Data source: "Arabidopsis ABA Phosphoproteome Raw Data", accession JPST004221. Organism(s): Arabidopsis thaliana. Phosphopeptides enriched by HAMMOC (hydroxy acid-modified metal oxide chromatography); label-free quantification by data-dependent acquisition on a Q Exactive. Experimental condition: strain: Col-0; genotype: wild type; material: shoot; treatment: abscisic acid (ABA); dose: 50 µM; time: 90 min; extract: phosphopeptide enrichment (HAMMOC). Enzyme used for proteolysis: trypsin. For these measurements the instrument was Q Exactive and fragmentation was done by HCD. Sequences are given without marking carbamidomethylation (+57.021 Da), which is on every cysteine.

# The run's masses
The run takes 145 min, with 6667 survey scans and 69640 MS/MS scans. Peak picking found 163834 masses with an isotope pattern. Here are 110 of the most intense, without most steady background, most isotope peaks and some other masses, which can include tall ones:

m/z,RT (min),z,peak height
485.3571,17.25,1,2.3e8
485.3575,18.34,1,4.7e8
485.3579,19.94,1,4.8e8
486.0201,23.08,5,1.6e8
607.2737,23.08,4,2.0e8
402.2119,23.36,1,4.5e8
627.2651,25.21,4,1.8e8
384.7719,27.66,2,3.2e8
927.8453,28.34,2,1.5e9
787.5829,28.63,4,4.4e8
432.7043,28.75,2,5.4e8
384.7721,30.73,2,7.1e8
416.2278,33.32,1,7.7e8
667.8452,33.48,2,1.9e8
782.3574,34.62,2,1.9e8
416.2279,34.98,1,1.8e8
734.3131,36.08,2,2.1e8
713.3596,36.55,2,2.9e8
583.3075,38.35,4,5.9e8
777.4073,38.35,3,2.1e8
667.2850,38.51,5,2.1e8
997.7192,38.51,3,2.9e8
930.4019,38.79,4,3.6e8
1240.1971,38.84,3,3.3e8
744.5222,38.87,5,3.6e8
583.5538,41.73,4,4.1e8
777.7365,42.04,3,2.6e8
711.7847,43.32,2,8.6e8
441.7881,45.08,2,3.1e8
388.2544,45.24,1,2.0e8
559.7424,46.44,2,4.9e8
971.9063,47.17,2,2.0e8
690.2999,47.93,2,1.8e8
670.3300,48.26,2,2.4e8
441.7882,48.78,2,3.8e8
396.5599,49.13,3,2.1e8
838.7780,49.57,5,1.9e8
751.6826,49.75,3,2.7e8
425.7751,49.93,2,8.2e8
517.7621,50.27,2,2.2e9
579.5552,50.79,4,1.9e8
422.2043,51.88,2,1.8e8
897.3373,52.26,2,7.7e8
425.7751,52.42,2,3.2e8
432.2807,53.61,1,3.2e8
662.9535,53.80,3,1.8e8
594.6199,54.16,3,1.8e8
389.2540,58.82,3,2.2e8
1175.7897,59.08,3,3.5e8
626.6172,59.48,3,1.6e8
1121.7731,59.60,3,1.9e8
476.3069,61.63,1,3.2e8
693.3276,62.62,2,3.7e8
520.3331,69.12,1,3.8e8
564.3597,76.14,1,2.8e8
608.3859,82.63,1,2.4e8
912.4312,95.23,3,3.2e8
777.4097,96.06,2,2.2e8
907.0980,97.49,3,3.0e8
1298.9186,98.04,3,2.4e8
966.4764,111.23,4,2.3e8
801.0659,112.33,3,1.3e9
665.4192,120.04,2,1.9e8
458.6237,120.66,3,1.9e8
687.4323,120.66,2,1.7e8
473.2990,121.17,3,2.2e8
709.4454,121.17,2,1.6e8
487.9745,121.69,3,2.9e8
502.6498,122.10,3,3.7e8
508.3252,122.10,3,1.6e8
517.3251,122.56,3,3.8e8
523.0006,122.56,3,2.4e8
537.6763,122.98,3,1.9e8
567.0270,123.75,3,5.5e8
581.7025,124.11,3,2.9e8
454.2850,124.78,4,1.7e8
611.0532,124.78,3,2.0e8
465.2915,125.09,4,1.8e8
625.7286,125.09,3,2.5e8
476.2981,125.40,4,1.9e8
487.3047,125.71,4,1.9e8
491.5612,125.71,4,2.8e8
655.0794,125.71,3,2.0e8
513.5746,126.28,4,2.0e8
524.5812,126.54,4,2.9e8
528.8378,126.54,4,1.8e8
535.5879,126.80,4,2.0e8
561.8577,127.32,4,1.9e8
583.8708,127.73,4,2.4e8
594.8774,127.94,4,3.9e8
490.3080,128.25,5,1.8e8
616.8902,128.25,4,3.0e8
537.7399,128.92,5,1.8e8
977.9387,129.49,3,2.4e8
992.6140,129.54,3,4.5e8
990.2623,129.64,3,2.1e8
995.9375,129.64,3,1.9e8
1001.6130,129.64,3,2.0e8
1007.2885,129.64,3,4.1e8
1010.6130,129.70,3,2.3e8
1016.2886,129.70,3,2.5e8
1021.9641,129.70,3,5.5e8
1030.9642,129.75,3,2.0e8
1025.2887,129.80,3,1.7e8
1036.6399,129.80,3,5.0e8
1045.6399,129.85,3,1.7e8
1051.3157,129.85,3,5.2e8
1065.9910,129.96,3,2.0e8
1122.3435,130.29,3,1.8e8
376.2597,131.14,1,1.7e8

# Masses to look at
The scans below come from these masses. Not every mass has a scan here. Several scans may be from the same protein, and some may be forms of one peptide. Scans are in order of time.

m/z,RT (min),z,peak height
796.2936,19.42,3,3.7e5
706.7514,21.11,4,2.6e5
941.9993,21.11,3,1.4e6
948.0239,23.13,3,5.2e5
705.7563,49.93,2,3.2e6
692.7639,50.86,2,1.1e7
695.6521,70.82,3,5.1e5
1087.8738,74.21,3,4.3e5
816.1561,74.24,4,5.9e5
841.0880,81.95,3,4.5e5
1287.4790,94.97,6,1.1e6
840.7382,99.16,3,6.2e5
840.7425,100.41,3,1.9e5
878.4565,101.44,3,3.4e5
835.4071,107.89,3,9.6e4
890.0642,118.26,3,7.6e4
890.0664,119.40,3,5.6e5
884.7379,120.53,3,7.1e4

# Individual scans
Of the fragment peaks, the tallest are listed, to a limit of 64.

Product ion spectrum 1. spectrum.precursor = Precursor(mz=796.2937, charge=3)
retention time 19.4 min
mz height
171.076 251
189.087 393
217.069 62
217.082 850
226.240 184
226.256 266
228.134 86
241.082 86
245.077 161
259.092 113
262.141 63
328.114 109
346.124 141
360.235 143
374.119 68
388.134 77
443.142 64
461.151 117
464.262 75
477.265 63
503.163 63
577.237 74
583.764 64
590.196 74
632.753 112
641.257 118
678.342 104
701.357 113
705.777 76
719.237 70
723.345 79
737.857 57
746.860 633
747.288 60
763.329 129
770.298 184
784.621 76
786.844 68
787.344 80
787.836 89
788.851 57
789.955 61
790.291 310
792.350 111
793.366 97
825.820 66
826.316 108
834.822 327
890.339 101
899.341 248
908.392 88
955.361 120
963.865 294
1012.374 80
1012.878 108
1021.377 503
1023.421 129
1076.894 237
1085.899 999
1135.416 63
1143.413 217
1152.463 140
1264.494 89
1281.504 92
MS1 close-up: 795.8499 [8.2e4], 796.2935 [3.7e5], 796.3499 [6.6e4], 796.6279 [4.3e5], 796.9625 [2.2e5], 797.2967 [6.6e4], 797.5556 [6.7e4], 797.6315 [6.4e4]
Suggested sequence: TDEDEEEEEEEDDDSNSKKD (99%)
From: Protein TIC 56, chloroplastic (TIC56, Q7Y1W1)
Annotation: {"y18 2+": 1085.90, "b2": 217.08, "y17 2+": 1021.38, "a2": 189.09, "y14 2+": 834.82, "prec-H2O 3+": 790.29, "y16 2+": 963.87, "y15 2+": 899.34, "y18-H2O 2+": 1076.89, "y19 2+": 1143.41, "y13 2+": 770.30, "internal DE": 245.08, "b3": 346.12, "y10": 1152.46, "y9": 1023.42, "y11 2+": 641.26, "b4": 461.15, "internal EE": 259.09, "b3-H2O": 328.11, "y14-NH3 2+": 826.32, "y17-H2O 2+ iso1": 1012.88, "y6": 678.34, "y15-H2O 2+": 890.34, "y7": 793.37, "y11": 1281.50, "y8": 908.39, "internal EE-H2O": 241.08, "y17-H2O 2+": 1012.37, "internal EEE": 388.13, "y12 2+": 705.78, "b5": 590.20, "b6": 719.24, "internal EDE": 374.12, "y14-H2O 2+": 825.82, "b4-H2O": 443.14, "y2": 262.14, "y4": 477.27, "internal EDEE": 503.16}

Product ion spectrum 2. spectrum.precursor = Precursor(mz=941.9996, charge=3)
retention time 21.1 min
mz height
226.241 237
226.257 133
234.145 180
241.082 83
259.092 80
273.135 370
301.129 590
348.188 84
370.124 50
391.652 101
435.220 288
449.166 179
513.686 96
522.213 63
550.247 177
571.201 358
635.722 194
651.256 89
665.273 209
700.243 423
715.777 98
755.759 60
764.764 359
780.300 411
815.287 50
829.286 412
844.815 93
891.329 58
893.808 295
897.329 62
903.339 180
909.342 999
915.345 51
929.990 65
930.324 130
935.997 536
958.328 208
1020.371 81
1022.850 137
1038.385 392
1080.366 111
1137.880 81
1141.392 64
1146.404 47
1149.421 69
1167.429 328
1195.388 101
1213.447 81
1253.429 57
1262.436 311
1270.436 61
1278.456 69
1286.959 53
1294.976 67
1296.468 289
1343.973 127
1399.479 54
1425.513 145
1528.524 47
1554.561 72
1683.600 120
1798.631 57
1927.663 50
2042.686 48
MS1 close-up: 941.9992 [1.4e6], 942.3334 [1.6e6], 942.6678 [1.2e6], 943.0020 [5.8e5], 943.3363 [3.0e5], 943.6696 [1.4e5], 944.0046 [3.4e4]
Suggested sequence: HYS(+79.97)GRTDEDEEEEEEEDDDSNSK (60%) / HYSGRT(+79.97)DEDEEEEEEEDDDSNSK (35%)
Same sequence; the site is what is uncertain.
From: Protein TIC 56, chloroplastic (TIC56, Q7Y1W1)
Annotation (best match): {"y8": 909.34, "b2": 301.13, "prec-H2O 3+": 936.00, "b11 2+": 700.24, "b13 2+": 829.29, "y7": 780.30, "y9": 1038.39, "a2": 273.14, "b12 2+": 764.76, "b9 2+": 571.20, "y10": 1167.43, "y21 2+": 1262.44, "b14 2+": 893.81, "y11": 1296.47, "y4": 435.22, "y6": 665.27, "b15 2+": 958.33, "b10 2+": 635.72, "y2": 234.15, "b7 2+": 449.17, "y5": 550.25, "y12": 1425.51, "b16 2+": 1022.85, "y22 2+": 1343.97, "y14": 1683.60, "b17 2+": 1080.37, "b6 2+": 391.65, "b19 2+": 1195.39, "b12-H3PO4 2+": 715.78, "b8 2+": 513.69, "b14-H3PO4 2+": 844.82, "b11-H3PO4 2+": 651.26, "y3": 348.19, "internal EE-H2O": 241.08, "b18 2+": 1137.88, "y21-H3PO4 2+": 1213.45, "y9-H2O": 1020.37, "internal EE": 259.09, "y13": 1554.56, "y11-H2O": 1278.46, "y10-H2O": 1149.42, "y22-H3PO4 2+": 1294.98, "b9": 1141.39, "b9-H3PO4 2+": 522.21, "b7": 897.33, "b10": 1270.44, "b12-H2O 2+": 755.76, "y8-H2O": 891.33, "y15": 1798.63, "b11": 1399.48, "y16": 1927.66, "y17": 2042.69, "b19-H3PO4 2+": 1146.40, "b12": 1528.52}

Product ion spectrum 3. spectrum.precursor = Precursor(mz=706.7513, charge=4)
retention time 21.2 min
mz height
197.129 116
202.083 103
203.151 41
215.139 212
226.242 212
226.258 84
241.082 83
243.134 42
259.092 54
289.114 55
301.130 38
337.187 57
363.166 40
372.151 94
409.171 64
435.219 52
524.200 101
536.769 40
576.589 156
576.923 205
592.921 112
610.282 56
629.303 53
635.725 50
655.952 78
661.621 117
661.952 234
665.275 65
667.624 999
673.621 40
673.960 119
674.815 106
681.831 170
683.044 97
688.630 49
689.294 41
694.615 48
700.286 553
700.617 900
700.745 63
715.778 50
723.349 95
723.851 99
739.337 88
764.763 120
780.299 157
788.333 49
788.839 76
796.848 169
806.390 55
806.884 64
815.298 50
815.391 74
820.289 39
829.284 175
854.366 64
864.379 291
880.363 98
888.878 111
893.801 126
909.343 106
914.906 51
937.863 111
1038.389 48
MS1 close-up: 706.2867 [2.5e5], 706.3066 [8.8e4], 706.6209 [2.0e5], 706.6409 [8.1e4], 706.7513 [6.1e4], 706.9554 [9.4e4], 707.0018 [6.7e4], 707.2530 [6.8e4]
Suggested sequence: HYS(+79.97)GRTDEDEEEEEEEDDDSNSK (40%) / HY(+79.97)SGRTDEDEEEEEEEDDDSNSK (35%) / HYSGRT(+79.97)DEDEEEEEEEDDDSNSK (15%)
Same sequence; the site is what is uncertain.
From: Protein TIC 56, chloroplastic (TIC56, Q7Y1W1)
Annotation (best match): {"b13 2+": 829.28, "y7": 780.30, "b14 2+": 893.80, "b12 2+": 764.76, "y8": 909.34, "y6": 665.28, "y4": 435.22, "b10 2+": 635.73, "b12-H3PO4 2+": 715.78, "y9": 1038.39, "b2": 301.13}

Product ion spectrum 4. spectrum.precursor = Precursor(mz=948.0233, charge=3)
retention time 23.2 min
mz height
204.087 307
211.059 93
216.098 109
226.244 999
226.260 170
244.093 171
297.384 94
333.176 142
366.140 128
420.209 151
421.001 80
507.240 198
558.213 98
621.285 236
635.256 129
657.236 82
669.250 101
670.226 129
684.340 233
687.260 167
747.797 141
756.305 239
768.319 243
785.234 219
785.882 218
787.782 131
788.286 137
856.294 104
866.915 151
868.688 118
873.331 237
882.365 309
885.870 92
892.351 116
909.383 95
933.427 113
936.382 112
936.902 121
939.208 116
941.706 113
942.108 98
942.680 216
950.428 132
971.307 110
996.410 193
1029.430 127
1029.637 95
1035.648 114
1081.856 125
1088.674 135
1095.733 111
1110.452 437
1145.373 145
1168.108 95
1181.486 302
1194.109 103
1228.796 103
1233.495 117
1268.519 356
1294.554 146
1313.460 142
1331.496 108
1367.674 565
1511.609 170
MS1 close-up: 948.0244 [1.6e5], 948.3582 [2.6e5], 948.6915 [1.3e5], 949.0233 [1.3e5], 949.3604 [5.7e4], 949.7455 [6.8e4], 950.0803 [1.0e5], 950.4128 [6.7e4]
Suggested sequence: TNGS(+79.97)DTEGESSSVNESANNNM(+15.99)NSSGEK (75%) / TNGSDT(+79.97)EGESSSVNESANNNM(+15.99)NSSGEK (15%)
Same sequence; the site is what is uncertain.
From: bZIP transcription factor 29 (BZIP29, Q8H1F0)
Annotation (best match): {"y10": 1110.45, "y12": 1268.52, "y8": 882.37, "y11": 1181.49, "y7": 768.32, "y14 2+": 756.31, "b9-H3PO4": 873.33, "y6": 621.29, "b7": 785.23, "y5": 507.24, "y9": 996.41, "internal NE": 244.09, "y14": 1511.61, "b7-H3PO4": 687.26, "y4": 420.21, "b11": 1145.37, "y3": 333.18, "b13-H2O": 1313.46, "y14-NH3 2+": 747.80, "y20 2+": 1029.43, "b13-H3PO4": 1233.50, "y18 2+": 936.38, "b9": 971.31, "b2": 216.10, "b6-H3PO4": 558.21}

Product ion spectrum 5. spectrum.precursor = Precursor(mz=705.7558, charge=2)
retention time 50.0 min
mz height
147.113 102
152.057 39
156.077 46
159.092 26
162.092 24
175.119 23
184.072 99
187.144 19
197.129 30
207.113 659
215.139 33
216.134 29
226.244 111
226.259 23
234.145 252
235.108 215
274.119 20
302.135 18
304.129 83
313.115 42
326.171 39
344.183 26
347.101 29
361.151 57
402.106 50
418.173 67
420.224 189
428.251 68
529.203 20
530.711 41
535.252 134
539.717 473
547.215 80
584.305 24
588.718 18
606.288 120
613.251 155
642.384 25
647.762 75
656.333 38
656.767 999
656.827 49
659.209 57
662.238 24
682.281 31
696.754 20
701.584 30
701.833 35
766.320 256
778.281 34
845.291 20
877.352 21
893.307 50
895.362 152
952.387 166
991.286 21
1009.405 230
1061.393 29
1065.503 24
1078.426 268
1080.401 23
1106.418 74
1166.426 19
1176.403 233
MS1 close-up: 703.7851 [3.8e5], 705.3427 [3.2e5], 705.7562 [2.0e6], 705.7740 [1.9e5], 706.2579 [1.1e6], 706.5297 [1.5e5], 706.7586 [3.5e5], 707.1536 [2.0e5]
Suggested sequence: SFS(+79.97)GGECADWSK (99%)
From: bZIP transcription factor 29 (BZIP29, Q8H1F0)
Annotation: {"prec-H3PO4 2+": 656.77, "a2": 207.11, "y10-H3PO4 2+": 539.72, "y10-H3PO4": 1078.43, "y6": 766.32, "y2": 234.15, "y10": 1176.40, "y9": 1009.41, "b2": 235.11, "y3": 420.22, "y8": 952.39, "y11-H3PO4 2+": 613.25, "y7": 895.36, "y4": 535.25, "y5": 606.29, "y1": 147.11, "b3-H3PO4": 304.13, "b6-H3PO4": 547.22, "b5-H3PO4": 418.17, "b4-H3PO4": 361.15, "b3": 402.11, "b9-H3PO4": 893.31, "b8-H3PO4": 778.28, "internal GEC": 347.10, "y2-H2O": 216.13, "immonium W": 159.09, "y11 2+": 662.24, "b9": 991.29, "y7-H2O": 877.35, "internal WS": 274.12, "prec-H2O 2+": 696.75, "b11-H3PO4": 1166.43}

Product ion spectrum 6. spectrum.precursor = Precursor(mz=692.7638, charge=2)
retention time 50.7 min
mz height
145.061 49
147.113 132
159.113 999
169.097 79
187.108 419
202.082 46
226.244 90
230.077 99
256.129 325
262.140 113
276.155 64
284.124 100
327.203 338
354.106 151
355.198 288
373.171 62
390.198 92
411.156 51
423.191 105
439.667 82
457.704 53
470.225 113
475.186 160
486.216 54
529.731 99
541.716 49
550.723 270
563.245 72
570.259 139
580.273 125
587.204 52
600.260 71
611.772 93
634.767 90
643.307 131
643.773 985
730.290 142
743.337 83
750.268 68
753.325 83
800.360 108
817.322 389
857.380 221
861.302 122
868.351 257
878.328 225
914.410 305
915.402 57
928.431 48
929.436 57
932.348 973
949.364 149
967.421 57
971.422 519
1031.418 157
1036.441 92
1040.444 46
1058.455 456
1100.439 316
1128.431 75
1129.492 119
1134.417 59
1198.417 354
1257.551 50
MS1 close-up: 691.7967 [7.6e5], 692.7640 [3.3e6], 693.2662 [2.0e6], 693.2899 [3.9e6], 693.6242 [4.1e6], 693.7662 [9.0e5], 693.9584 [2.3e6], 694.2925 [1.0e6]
Suggested sequence: SVS(+79.97)VDSCFM(+15.99)EK (99%)
From: bZIP transcription factor 29 (BZIP29, Q8H1F0)
Annotation: {"a2": 159.11, "prec-H3PO4 2+": 643.77, "y7": 932.35, "b2": 187.11, "y6": 817.32, "y9": 1198.42, "b3-H3PO4": 256.13, "y9-H3PO4": 1100.44, "b4-H3PO4": 355.20, "y9-H3PO4 2+": 550.72, "y7-CH4SO": 868.35, "y8": 1031.42, "b3": 354.11, "y5": 730.29, "y4": 570.26, "y1": 147.11, "b5-H3PO4": 470.23, "y3": 423.19, "y6-CH4SO": 753.33, "b2-H2O": 169.10, "y10-H3PO4 2+": 600.26, "y2": 276.16, "y9-CH4SO": 1134.42, "y8-CH4SO": 967.42}

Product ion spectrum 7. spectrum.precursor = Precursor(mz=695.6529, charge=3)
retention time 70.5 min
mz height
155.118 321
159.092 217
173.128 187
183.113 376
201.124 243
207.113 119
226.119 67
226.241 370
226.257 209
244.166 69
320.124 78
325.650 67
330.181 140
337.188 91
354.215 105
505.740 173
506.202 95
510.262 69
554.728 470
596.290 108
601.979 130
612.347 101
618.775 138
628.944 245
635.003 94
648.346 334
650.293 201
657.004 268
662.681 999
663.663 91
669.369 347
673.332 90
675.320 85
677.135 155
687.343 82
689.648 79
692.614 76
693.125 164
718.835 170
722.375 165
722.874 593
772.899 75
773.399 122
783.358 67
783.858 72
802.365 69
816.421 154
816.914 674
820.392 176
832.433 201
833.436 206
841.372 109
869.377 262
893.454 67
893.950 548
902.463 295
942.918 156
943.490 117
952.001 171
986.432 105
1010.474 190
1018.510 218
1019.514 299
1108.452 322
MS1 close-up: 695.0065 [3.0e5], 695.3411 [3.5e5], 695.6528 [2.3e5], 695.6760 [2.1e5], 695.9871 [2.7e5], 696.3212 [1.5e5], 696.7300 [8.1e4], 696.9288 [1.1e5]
Suggested sequence: LSFGDESLKPPPS(+79.97)PGSM(+15.99)SR (99%)
From: bZIP transcription factor 29 (BZIP29, Q8H1F0)
Annotation: {"y10 2+": 554.73, "b2-H2O": 183.11, "y10": 1108.45, "y16 2+": 869.38, "y17 3+": 628.94, "b2": 201.12, "y6": 650.29, "y10-H3PO4": 1010.47, "a2": 173.13, "y16-H3PO4 2+": 820.39, "y10-H3PO4 2+": 505.74, "y13 2+": 718.84, "y17 2+": 942.92, "b3-H2O": 330.18, "y11 2+": 618.78, "y18 2+": 986.43, "y9 2+": 506.20, "y12 2+": 675.32, "prec-H2O 3+": 689.65, "internal FGD": 320.12, "y14 2+ iso1": 783.86, "y6 2+": 325.65, "y14 2+": 783.36}

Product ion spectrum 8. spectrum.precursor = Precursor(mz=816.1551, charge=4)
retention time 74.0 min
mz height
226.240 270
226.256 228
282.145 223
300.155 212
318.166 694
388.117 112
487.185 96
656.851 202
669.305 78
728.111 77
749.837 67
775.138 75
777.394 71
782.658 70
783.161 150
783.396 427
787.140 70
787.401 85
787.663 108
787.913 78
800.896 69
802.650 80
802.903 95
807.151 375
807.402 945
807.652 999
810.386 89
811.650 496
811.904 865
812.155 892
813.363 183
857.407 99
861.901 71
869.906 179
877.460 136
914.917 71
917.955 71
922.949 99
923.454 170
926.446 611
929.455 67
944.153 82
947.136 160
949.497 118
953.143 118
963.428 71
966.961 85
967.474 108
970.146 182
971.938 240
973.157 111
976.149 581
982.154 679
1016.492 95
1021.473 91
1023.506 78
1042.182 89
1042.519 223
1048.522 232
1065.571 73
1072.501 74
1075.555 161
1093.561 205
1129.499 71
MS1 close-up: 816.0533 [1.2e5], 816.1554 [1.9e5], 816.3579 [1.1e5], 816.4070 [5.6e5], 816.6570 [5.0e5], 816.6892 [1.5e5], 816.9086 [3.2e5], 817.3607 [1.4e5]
Suggested sequence: AS(+79.97)PSQNRSPQNLHQLLPPPRPLSSSSSPTT (25%) / ASPSQNRS(+79.97)PQNLHQLLPPPRPLSSSSSPTT (25%) / ASPS(+79.97)QNRSPQNLHQLLPPPRPLSSSSSPTT (5%)
Same sequence; the site is what is uncertain.
From: Mitogen-activated protein kinase kinase 4 (MKK4, O80397), if the peptide is right
Annotation (best match): {"prec-NH3 4+ iso1": 812.16, "prec-NH3 4+": 811.90, "y3": 318.17, "b27 3+": 982.15, "b16 2+": 926.45, "prec-H2O 4+": 811.65, "y3-H2O": 300.16, "b14 2+": 813.36, "b15 2+": 869.91, "b16-H3PO4 2+": 877.46, "b26 3+": 953.14, "b8-H3PO4": 810.39, "b18 2+": 1023.51}

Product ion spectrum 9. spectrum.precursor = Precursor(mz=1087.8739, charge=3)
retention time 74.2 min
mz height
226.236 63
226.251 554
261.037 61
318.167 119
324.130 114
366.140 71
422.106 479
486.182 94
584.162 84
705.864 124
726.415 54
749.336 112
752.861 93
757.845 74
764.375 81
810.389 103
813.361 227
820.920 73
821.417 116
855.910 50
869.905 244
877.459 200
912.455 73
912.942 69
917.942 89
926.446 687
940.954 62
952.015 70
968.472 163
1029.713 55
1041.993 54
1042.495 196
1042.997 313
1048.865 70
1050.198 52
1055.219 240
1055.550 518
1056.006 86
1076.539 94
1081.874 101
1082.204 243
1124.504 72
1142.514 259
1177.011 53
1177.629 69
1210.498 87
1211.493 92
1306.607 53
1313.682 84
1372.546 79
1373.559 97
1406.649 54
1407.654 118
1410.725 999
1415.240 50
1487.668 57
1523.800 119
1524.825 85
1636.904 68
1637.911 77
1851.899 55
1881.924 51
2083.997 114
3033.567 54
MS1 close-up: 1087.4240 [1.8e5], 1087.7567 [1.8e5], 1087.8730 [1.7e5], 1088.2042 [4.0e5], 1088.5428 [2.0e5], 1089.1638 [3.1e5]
Suggested sequence: AS(+79.97)PSQNRSPQNLHQLLPPPRPLSSSSSPTT (30%) / ASPSQNRS(+79.97)PQNLHQLLPPPRPLSSSSSPTT (20%) / ASPS(+79.97)QNRSPQNLHQLLPPPRPLSSSSSPTT (5%)
Same sequence; the site is what is uncertain.
From: Mitogen-activated protein kinase kinase 4 (MKK4, O80397), if the peptide is right
Annotation (best match): {"y14": 1410.73, "b16 2+": 926.45, "prec-H3PO4 3+ iso1": 1055.55, "b15 2+": 869.91, "prec-NH3 3+": 1082.20, "prec-H3PO4 3+": 1055.22, "b14 2+": 813.36, "b16-H3PO4 2+": 877.46, "y14 2+": 705.86, "y15": 1523.80, "y3": 318.17, "b15-H3PO4 2+ iso1": 821.42, "b13 2+": 749.34, "b8-H3PO4": 810.39, "prec-H2O 3+": 1081.87, "b16-NH3 2+": 917.94, "y13": 1313.68, "b14-H3PO4 2+": 764.38, "y16 iso1": 1637.91, "b15-H3PO4 2+": 820.92, "y22 2+": 1177.63, "y16": 1636.90, "b16": 1851.90}

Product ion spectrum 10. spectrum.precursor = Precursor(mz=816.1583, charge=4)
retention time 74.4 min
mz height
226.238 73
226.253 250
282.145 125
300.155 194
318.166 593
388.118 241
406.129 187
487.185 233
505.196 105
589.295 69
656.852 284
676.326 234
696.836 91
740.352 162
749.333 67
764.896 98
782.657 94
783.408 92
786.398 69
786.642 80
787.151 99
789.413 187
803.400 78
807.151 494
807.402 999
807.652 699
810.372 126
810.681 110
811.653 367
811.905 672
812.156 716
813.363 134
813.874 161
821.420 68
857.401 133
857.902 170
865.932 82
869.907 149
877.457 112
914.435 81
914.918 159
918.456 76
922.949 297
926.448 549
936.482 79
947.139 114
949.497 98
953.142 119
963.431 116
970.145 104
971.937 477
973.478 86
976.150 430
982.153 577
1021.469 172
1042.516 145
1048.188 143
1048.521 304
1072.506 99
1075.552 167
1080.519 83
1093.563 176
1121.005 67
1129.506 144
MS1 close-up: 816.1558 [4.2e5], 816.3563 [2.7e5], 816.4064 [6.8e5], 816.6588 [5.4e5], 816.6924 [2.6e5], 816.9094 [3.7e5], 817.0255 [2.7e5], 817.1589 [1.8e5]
Suggested sequence: AS(+79.97)PSQNRSPQNLHQLLPPPRPLSSSSSPTT (40%) / ASPSQNRS(+79.97)PQNLHQLLPPPRPLSSSSSPTT (35%) / ASPS(+79.97)QNRSPQNLHQLLPPPRPLSSSSSPTT (10%)
Same sequence; the site is what is uncertain.
From: Mitogen-activated protein kinase kinase 4 (MKK4, O80397)
Annotation (best match): {"prec-NH3 4+ iso1": 812.16, "prec-NH3 4+": 811.91, "y3": 318.17, "b27 3+": 982.15, "b16 2+": 926.45, "prec-H2O 4+": 811.65, "b29 3+ iso1": 1048.52, "y3-H2O": 300.16, "b15 2+": 869.91, "b29 3+": 1048.19, "b14 2+": 813.36, "b26 3+": 953.14, "b16-H3PO4 2+": 877.46, "b13 2+": 749.33}

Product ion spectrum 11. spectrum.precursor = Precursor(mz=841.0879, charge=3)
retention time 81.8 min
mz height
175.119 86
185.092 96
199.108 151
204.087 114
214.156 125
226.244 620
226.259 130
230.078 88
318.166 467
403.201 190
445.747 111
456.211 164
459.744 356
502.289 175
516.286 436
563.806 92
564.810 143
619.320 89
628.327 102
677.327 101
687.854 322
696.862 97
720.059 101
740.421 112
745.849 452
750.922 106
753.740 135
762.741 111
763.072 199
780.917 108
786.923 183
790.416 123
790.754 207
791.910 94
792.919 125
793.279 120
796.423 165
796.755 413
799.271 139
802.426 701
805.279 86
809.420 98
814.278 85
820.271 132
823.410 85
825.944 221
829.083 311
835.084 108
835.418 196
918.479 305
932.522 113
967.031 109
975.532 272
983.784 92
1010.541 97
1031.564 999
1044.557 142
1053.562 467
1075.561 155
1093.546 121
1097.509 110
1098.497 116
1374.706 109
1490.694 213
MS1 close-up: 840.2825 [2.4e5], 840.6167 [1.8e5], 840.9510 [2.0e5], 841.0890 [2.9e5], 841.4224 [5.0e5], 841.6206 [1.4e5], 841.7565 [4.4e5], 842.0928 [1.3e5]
Suggested sequence: SPQNLHQLLPPPRPLSSSSS(+79.97)PTT (65%) / SPQNLHQLLPPPRPLSSSS(+79.97)SPTT (20%)
Same sequence; the site is what is uncertain.
From: Mitogen-activated protein kinase kinase 4 (MKK4, O80397)
Annotation (best match): {"b9": 1031.56, "b20-H3PO4 2+": 1053.56, "y3": 318.17, "y14 2+": 745.85, "b9 2+": 516.29, "b8 2+": 459.74, "b8": 918.48, "b18 2+": 975.53, "y14": 1490.69, "prec-NH3 3+": 835.42, "b7 2+": 403.20, "internal PT": 199.11, "b10 2+": 564.81, "b20-H2O 2+": 1093.55, "prec-H2O 3+": 835.08, "y14-H3PO4 2+": 696.86, "b19-NH3 2+": 1010.54, "b2": 185.09}

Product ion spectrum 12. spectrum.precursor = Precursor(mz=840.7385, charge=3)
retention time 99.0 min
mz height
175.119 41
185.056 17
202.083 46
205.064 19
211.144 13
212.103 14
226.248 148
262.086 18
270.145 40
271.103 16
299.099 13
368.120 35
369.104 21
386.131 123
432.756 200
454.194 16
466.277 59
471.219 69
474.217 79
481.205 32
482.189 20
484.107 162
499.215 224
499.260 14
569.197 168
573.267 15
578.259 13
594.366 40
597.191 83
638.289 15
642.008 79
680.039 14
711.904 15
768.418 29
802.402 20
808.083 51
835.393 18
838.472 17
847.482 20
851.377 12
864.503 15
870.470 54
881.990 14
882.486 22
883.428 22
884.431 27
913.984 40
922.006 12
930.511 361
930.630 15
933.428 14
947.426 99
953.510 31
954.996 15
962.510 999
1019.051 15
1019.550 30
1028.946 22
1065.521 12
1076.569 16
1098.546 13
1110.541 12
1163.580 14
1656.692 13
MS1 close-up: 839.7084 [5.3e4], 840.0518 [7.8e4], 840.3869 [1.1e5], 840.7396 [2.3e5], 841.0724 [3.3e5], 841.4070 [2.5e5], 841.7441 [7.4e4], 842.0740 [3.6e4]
Suggested sequence: SNS(+79.97)DIPSGFNSM(+15.99)PLIPPRPLER (90%)
From: bZIP transcription factor 29 (BZIP29, Q8H1F0)
Annotation: {"y17 2+": 962.51, "y17-CH4SO 2+": 930.51, "b5-H3PO4": 499.22, "y7 2+": 432.76, "a5": 569.20, "b4": 484.11, "b4-H3PO4": 386.13, "b5": 597.19, "y15 2+": 870.47, "prec-H3PO4 3+": 808.08, "b2": 202.08, "y1": 175.12, "y10 2+": 594.37, "y16 2+": 913.98, "y17-H2O 2+": 953.51, "y18 2+ iso1": 1019.55, "y13 2+": 768.42, "y16-CH4SO 2+ iso1": 882.49, "y7-NH3": 847.48, "b2-NH3": 185.06, "y15-CH4SO 2+": 838.47, "y19 2+": 1076.57, "b3-H3PO4": 271.10, "y7": 864.50, "y18 2+": 1019.05, "y16-CH4SO 2+": 881.99, "b15": 1656.69, "internal IP": 211.14}

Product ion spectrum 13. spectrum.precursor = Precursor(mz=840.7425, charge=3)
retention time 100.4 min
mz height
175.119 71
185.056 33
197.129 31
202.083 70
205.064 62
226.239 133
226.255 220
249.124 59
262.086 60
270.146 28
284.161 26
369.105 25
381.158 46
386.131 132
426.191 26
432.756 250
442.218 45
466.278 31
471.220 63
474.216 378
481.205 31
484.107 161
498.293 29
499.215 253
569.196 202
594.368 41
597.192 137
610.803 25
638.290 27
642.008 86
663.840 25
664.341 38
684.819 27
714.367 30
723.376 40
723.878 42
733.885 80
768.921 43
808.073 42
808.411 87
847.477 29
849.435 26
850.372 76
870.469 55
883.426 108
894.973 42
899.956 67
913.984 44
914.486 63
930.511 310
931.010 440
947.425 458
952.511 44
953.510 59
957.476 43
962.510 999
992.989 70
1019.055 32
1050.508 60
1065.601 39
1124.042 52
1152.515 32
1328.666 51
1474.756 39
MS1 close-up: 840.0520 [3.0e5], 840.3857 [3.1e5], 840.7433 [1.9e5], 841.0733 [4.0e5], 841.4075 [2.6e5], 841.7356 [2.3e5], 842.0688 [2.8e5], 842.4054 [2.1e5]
Same precursor as scan 12. Shared peaks include scan 12's b5, y1, y7 2+, y10 2+, y15 2+, y16 2+, y17 2+ and y18 2+.
Suggested sequence: SNS(+79.97)DIPSGFNSM(+15.99)PLIPPRPLER (90%)
From: bZIP transcription factor 29 (BZIP29, Q8H1F0)
Annotation: {"y17 2+": 962.51, "y17-CH4SO 2+ iso1": 931.01, "y17-CH4SO 2+": 930.51, "b5-H3PO4": 499.22, "y7 2+": 432.76, "a5": 569.20, "b4": 484.11, "b5": 597.19, "b4-H3PO4": 386.13, "prec-H3PO4 3+ iso1": 808.41, "y1": 175.12, "b2": 202.08, "y16 2+ iso1": 914.49, "y17-H2O 2+": 953.51, "y15 2+": 870.47, "y16 2+": 913.98, "prec-H3PO4 3+": 808.07, "y10 2+": 594.37, "b2-NH3": 185.06, "y18 2+": 1019.06, "y7-NH3": 847.48}

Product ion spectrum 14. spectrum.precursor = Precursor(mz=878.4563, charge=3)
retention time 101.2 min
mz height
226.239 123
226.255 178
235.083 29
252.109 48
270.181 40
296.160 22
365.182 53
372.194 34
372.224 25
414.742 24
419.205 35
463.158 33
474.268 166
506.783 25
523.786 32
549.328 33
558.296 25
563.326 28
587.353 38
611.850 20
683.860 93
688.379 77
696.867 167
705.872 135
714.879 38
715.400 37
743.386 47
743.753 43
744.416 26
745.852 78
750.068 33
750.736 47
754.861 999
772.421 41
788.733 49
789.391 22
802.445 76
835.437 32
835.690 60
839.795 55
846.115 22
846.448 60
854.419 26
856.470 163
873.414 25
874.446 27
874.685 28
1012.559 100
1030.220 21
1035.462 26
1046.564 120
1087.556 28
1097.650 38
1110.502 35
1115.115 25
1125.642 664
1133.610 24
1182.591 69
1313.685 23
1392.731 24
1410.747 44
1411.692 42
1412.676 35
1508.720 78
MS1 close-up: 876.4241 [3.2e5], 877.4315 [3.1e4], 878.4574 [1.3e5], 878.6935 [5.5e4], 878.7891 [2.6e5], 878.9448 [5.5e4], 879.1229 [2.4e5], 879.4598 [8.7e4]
Suggested sequence: IGVPPSHPNLIPPTS(+79.97)PFSQIPTTR (85%)
From: bZIP transcription factor 29 (BZIP29, Q8H1F0)
Annotation: {"y13 2+": 754.86, "b11": 1125.64, "y4": 474.27, "y13-H3PO4 2+": 705.87, "y9": 1046.56, "b10": 1012.56, "y13": 1508.72, "y13-H2O 2+": 745.85, "b7": 688.38, "y7": 802.45, "y21 2+": 1182.59, "y21 3+": 788.73, "y13-H3PO4": 1410.75, "b3": 270.18, "y5": 587.35, "a11": 1097.65, "internal PPSH": 419.21, "internal PPTS(+79.97)": 463.16, "y9 2+": 523.79, "b11 2+": 563.33, "b10 2+": 506.78, "y10-H3PO4 2+": 558.30, "y21-H3PO4 2+": 1133.61, "y12-H3PO4": 1313.69, "internal PPT": 296.16, "b12 2+": 611.85}

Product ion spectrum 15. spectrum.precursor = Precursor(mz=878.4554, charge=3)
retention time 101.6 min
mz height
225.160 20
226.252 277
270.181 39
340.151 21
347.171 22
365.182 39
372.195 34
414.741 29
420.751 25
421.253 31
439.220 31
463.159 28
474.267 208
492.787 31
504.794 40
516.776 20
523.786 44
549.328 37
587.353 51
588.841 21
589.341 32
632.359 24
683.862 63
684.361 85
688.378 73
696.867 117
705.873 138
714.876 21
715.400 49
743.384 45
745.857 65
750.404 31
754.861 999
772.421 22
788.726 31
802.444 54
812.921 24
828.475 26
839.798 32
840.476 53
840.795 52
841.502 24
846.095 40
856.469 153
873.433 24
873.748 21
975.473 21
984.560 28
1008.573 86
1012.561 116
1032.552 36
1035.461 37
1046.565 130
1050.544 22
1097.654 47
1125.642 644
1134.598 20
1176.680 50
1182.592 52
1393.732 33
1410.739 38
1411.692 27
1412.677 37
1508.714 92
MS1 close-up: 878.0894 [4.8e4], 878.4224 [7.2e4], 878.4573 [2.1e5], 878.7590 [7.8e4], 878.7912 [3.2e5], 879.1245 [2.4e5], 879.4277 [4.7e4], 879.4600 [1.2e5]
The same precursor as scan 14 and at about the same time. Recurring here: scan 14's y5, y7, y9, y9 2+, y13, y13 2+, y21 2+ and y21 3+.
Suggested sequence: IGVPPSHPNLIPPTS(+79.97)PFSQIPTTR (80%) / IGVPPSHPNLIPPT(+79.97)SPFSQIPTTR (5%)
Same sequence; the site is what is uncertain.
From: bZIP transcription factor 29 (BZIP29, Q8H1F0)
Annotation (best match): {"y13 2+": 754.86, "b11": 1125.64, "y4": 474.27, "y13-H3PO4 2+": 705.87, "y9": 1046.57, "b10": 1012.56, "y13": 1508.71, "b7": 688.38, "y13-H2O 2+": 745.86, "y7": 802.44, "y21 2+": 1182.59, "y5": 587.35, "a11": 1097.65, "y9 2+": 523.79, "b3": 270.18, "y13-H3PO4": 1410.74, "y21 3+": 788.73, "internal PPTS(+79.97)": 463.16, "a10": 984.56}

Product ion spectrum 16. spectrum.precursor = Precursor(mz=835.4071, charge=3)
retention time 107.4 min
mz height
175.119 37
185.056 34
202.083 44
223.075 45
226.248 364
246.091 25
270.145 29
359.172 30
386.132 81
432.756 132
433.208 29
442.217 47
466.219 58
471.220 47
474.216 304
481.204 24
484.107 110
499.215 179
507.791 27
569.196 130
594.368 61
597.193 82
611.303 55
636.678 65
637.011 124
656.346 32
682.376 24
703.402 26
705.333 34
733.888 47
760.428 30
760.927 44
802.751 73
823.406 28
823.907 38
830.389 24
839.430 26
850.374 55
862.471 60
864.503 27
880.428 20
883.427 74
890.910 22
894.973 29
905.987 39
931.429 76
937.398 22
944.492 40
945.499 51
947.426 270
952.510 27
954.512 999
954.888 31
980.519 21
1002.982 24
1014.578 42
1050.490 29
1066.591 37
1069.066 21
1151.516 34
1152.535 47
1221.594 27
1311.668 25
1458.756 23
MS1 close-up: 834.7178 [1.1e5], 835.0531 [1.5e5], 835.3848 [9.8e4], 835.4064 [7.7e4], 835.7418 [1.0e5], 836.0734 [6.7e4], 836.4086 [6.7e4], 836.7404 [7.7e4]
Against scan 12, the neutral mass is about 15.99 Da lighter. Shared peaks include scan 12's b2, b4, b5, y1, y7, y7 2+ and y10 2+. Shifted by that mass, divided by the ion's charge: scan 12's y13 2+ to 760.43, y15 2+ to 862.47, y16 2+ to 905.99, y17 2+ to 954.51.
Suggested sequence: SNS(+79.97)DIPSGFNSMPLIPPRPLER (85%)
From: bZIP transcription factor 29 (BZIP29, Q8H1F0)
Annotation: {"y17 2+": 954.51, "b5-H3PO4": 499.22, "y7 2+": 432.76, "a5": 569.20, "b4": 484.11, "b5": 597.19, "b4-H3PO4": 386.13, "prec-H3PO4 3+": 802.75, "y10 2+": 594.37, "y15 2+": 862.47, "y17-H2O 2+": 945.50, "y13 2+ iso1": 760.93, "b2": 202.08, "y16 2+": 905.99, "y1": 175.12, "b2-NH3": 185.06, "y13 2+": 760.43, "y7": 864.50, "y12 2+": 703.40}

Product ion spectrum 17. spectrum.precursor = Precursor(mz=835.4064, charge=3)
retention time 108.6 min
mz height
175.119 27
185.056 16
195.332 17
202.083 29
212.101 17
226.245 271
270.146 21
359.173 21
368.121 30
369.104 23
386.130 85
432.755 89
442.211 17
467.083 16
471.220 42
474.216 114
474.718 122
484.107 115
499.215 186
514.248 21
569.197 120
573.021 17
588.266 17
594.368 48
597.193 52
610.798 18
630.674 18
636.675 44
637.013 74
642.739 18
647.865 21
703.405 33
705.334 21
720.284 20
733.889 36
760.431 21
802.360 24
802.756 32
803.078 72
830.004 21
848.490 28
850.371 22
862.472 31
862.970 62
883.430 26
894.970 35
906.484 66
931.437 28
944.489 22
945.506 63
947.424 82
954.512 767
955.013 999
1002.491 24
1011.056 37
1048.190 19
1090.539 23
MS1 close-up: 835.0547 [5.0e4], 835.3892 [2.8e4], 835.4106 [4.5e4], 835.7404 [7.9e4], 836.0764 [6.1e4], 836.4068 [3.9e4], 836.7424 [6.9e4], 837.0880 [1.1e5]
Same precursor as scan 16. Shared peaks include scan 16's b5, y1, y7 2+, y10 2+, y12 2+, y13 2+, y15 2+ and y17 2+.
Suggested sequence: SNS(+79.97)DIPSGFNSMPLIPPRPLER (85%)
From: bZIP transcription factor 29 (BZIP29, Q8H1F0)
Annotation: {"y17 2+ iso1": 955.01, "y17 2+": 954.51, "b5-H3PO4": 499.22, "a5": 569.20, "b4": 484.11, "y7 2+": 432.76, "b4-H3PO4": 386.13, "y17-H2O 2+": 945.51, "y15 2+ iso1": 862.97, "b5": 597.19, "y10 2+": 594.37, "y18 2+": 1011.06, "y12 2+": 703.41, "y15 2+": 862.47, "b2": 202.08, "y1": 175.12, "y13 2+": 760.43, "b4-NH3": 467.08, "b2-NH3": 185.06}

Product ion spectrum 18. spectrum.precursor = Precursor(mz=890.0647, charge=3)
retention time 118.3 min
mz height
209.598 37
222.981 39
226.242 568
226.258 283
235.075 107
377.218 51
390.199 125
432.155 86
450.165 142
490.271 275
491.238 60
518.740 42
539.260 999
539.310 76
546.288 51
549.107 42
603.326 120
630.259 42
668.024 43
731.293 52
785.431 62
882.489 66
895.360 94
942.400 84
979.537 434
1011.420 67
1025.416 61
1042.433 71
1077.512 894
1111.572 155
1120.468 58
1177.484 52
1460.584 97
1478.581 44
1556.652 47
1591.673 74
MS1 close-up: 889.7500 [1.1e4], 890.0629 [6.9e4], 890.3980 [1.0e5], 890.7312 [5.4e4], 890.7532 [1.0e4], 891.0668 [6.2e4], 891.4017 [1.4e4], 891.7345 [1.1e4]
Suggested sequence: SM(+15.99)SQPNSFFSFDSLPPLS(+79.97)PSPFR (85%)
From: bZIP transcription factor 29 (BZIP29, Q8H1F0)
Annotation: {"y9 2+": 539.26, "y9": 1077.51, "y9-H3PO4": 979.54, "y9-H3PO4 2+": 490.27, "b4": 450.17, "y5": 603.33, "b2": 235.08, "b13-H2O": 1460.58, "b8": 895.36, "b4-H2O": 432.16, "b14": 1591.67, "b9": 1042.43, "y8-H3PO4": 882.49, "y7-H3PO4": 785.43, "b13": 1478.58}

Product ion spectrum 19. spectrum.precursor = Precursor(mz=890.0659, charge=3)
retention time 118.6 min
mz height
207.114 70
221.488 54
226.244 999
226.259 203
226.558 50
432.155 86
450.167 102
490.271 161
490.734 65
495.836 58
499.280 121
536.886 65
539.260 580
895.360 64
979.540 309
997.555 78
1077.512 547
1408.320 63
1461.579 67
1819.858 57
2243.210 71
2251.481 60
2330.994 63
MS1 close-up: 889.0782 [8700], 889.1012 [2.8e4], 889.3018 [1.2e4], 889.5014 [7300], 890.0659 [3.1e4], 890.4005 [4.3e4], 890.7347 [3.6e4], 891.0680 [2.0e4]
Suggested sequence: SM(+15.99)SQPNSFFSFDSLPPLS(+79.97)PSPFR (30%) / SM(+15.99)SQPNSFFSFDSLPPLSPS(+79.97)PFR (25%)
Same sequence; the site is what is uncertain.
From: bZIP transcription factor 29 (BZIP29, Q8H1F0), if the peptide is right
Annotation (best match): {"y9 2+": 539.26, "y9": 1077.51, "y9-H3PO4": 979.54, "y9-H3PO4 2+": 490.27, "b4": 450.17, "b4-H2O": 432.16, "y8 2+": 490.73, "b8": 895.36}

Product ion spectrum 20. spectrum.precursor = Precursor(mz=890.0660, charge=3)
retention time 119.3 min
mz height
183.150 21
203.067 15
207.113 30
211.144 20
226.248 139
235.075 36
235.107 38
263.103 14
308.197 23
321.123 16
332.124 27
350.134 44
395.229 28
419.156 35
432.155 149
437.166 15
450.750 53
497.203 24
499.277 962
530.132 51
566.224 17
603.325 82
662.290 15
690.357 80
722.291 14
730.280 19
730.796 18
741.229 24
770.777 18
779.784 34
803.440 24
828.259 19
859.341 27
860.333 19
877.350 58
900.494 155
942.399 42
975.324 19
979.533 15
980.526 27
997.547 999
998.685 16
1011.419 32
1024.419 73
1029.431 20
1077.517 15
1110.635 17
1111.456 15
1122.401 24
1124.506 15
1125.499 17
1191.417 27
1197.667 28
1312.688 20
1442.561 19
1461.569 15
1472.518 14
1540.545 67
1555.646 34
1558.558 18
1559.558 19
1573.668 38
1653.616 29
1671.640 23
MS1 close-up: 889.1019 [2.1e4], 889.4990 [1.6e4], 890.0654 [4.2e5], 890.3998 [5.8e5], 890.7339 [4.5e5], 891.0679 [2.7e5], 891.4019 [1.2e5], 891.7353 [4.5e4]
Suggested sequence: SM(+15.99)S(+79.97)QPNSFFSFDSLPPLSPSPFR (80%) / S(+79.97)M(+15.99)SQPNSFFSFDSLPPLSPSPFR (20%)
Same sequence; the site is what is uncertain.
From: bZIP transcription factor 29 (BZIP29, Q8H1F0)
Annotation (best match): {"y9": 997.55, "y9 2+": 499.28, "y8": 900.49, "b4-H3PO4": 432.16, "y5": 603.33, "y6": 690.36, "b9-H3PO4": 1024.42, "b13-H2O": 1540.55, "b8-H3PO4": 877.35, "y8 2+": 450.75, "b4": 530.13, "internal SFD": 350.13, "b14-H3PO4": 1573.67, "internal SF": 235.11, "b2": 235.08, "internal SF-CO": 207.11, "b14-H2O": 1653.62, "internal SLPP": 395.23, "y11": 1197.67, "y9-NH3": 980.53, "b10-H2O": 1191.42, "internal SFD-H2O": 332.12, "internal FSFD": 497.20, "b6": 741.23, "b9": 1122.40, "y7": 803.44, "b14": 1671.64, "internal LPP": 308.20, "internal LP-CO": 183.15, "internal LP": 211.14, "y12": 1312.69, "b13 iso1": 1559.56, "b7-H3PO4": 730.28, "b7": 828.26, "b8": 975.32, "b13": 1558.56, "y10": 1110.64, "y9-H2O": 979.53, "b10-H3PO4": 1111.46, "internal SFDS": 437.17, "internal DS": 203.07, "internal FD": 263.10}

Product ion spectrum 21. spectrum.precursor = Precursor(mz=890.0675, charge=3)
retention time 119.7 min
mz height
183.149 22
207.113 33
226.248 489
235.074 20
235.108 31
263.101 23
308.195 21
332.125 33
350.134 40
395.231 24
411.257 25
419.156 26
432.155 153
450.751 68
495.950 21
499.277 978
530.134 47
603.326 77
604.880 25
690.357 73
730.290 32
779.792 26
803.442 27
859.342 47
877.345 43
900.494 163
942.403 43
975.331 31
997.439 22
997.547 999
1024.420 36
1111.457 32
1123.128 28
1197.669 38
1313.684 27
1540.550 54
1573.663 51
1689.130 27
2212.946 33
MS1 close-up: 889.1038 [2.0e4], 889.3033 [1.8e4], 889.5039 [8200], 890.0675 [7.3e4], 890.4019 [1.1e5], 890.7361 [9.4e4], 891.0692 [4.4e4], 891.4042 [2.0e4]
Suggested sequence: SM(+15.99)S(+79.97)QPNSFFSFDSLPPLSPSPFR (75%) / S(+79.97)M(+15.99)SQPNSFFSFDSLPPLSPSPFR (20%)
Same sequence; the site is what is uncertain.
From: bZIP transcription factor 29 (BZIP29, Q8H1F0)
Annotation (best match): {"y9": 997.55, "y9 2+": 499.28, "y8": 900.49, "b4-H3PO4": 432.16, "y5": 603.33, "y6": 690.36, "y8 2+": 450.75, "b13-H2O": 1540.55, "b14-H3PO4": 1573.66, "b4": 530.13, "b8-H3PO4": 877.35, "internal SFD": 350.13, "y11": 1197.67, "b9-H3PO4": 1024.42, "internal SFD-H2O": 332.13, "internal SF-CO": 207.11, "b7-H3PO4": 730.29, "b10-H3PO4": 1111.46, "b8": 975.33, "internal SF": 235.11, "y7": 803.44, "internal SLPP": 395.23, "internal FD": 263.10, "internal LPP": 308.20, "b2": 235.07}

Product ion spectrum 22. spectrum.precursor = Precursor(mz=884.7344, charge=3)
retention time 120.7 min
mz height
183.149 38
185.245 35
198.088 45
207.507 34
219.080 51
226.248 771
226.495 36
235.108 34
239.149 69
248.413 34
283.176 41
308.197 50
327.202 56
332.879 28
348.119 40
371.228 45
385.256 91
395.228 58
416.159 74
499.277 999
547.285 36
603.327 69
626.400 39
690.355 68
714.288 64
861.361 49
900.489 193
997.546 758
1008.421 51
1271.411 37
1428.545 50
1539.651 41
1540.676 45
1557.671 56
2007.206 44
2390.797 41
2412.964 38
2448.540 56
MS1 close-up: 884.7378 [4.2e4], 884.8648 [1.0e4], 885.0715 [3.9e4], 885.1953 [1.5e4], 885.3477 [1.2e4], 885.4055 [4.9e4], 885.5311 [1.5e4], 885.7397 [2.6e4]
Suggested sequence: SMS(+79.97)QPNSFFSFDSLPPLSPSPFR (45%) / SMSQPNS(+79.97)FFSFDSLPPLSPSPFR (20%) / SMSQPNSFFSFDS(+79.97)LPPLSPSPFR (10%) / SMSQPNSFFS(+79.97)FDSLPPLSPSPFR (5%)
Same sequence; the site is what is uncertain.
From: bZIP transcription factor 29 (BZIP29, Q8H1F0)
Annotation (best match): {"y9 2+": 499.28, "y9": 997.55, "y8": 900.49, "b4-H3PO4": 416.16, "y5": 603.33, "y6": 690.36, "b7-H3PO4": 714.29, "internal SLPP": 395.23, "b14-H3PO4": 1557.67, "b2": 219.08, "b9-H3PO4": 1008.42, "internal LPP": 308.20, "b8-H3PO4": 861.36, "internal SF": 235.11}

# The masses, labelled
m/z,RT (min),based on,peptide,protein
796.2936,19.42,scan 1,TDEDEEEEEEEDDDSNSKKD,TIC56
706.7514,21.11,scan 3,HYS(+79.97)GRTDEDEEEEEEEDDDSNSK (site uncertain),TIC56
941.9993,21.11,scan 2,HYS(+79.97)GRTDEDEEEEEEEDDDSNSK (site uncertain),TIC56
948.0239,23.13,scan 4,TNGS(+79.97)DTEGESSSVNESANNNM(+15.99)NSSGEK (site uncertain),BZIP29
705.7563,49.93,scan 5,SFS(+79.97)GGECADWSK,BZIP29
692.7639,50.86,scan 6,SVS(+79.97)VDSCFM(+15.99)EK,BZIP29
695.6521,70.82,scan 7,LSFGDESLKPPPS(+79.97)PGSM(+15.99)SR,BZIP29
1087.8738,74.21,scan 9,AS(+79.97)PSQNRSPQNLHQLLPPPRPLSSSSSPTT (only a guess),"MKK4, if the peptide is right"
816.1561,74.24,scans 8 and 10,AS(+79.97)PSQNRSPQNLHQLLPPPRPLSSSSSPTT (site uncertain),MKK4
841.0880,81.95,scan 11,SPQNLHQLLPPPRPLSSSSS(+79.97)PTT (site uncertain),MKK4
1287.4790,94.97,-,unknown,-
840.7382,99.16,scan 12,SNS(+79.97)DIPSGFNSM(+15.99)PLIPPRPLER,BZIP29
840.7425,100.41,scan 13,SNS(+79.97)DIPSGFNSM(+15.99)PLIPPRPLER,BZIP29
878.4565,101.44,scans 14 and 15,IGVPPSHPNLIPPTS(+79.97)PFSQIPTTR,BZIP29
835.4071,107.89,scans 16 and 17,SNS(+79.97)DIPSGFNSMPLIPPRPLER,BZIP29
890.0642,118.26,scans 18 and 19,SM(+15.99)SQPNSFFSFDSLPPLS(+79.97)PSPFR,BZIP29
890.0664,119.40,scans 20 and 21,SM(+15.99)S(+79.97)QPNSFFSFDSLPPLSPSPFR (site uncertain),BZIP29
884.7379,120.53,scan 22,SMS(+79.97)QPNSFFSFDSLPPLSPSPFR (site uncertain),BZIP29

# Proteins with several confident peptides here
- Scans 1, 2 and 3: 2 peptides of Protein TIC 56, chloroplastic (TIC56, Q7Y1W1). These scans cover residues 503-527 of its 527 residues.
- Scans 4, 5, 6, 7, 12, 13, 14, 15, 16, 17, 18, 20, 21 and 22: 7 peptides of bZIP transcription factor 29 (BZIP29, Q8H1F0). These scans cover residues 59-82, 99-121, 172-205, 271-297 and 319-348 of its 547 residues. Scan 19 may belong here too.
- Scans 10 and 11: 2 peptides of Mitogen-activated protein kinase kinase 4 (MKK4, O80397). These scans cover residues 337-366 of its 366 residues. Scans 8 and 9 may belong here too.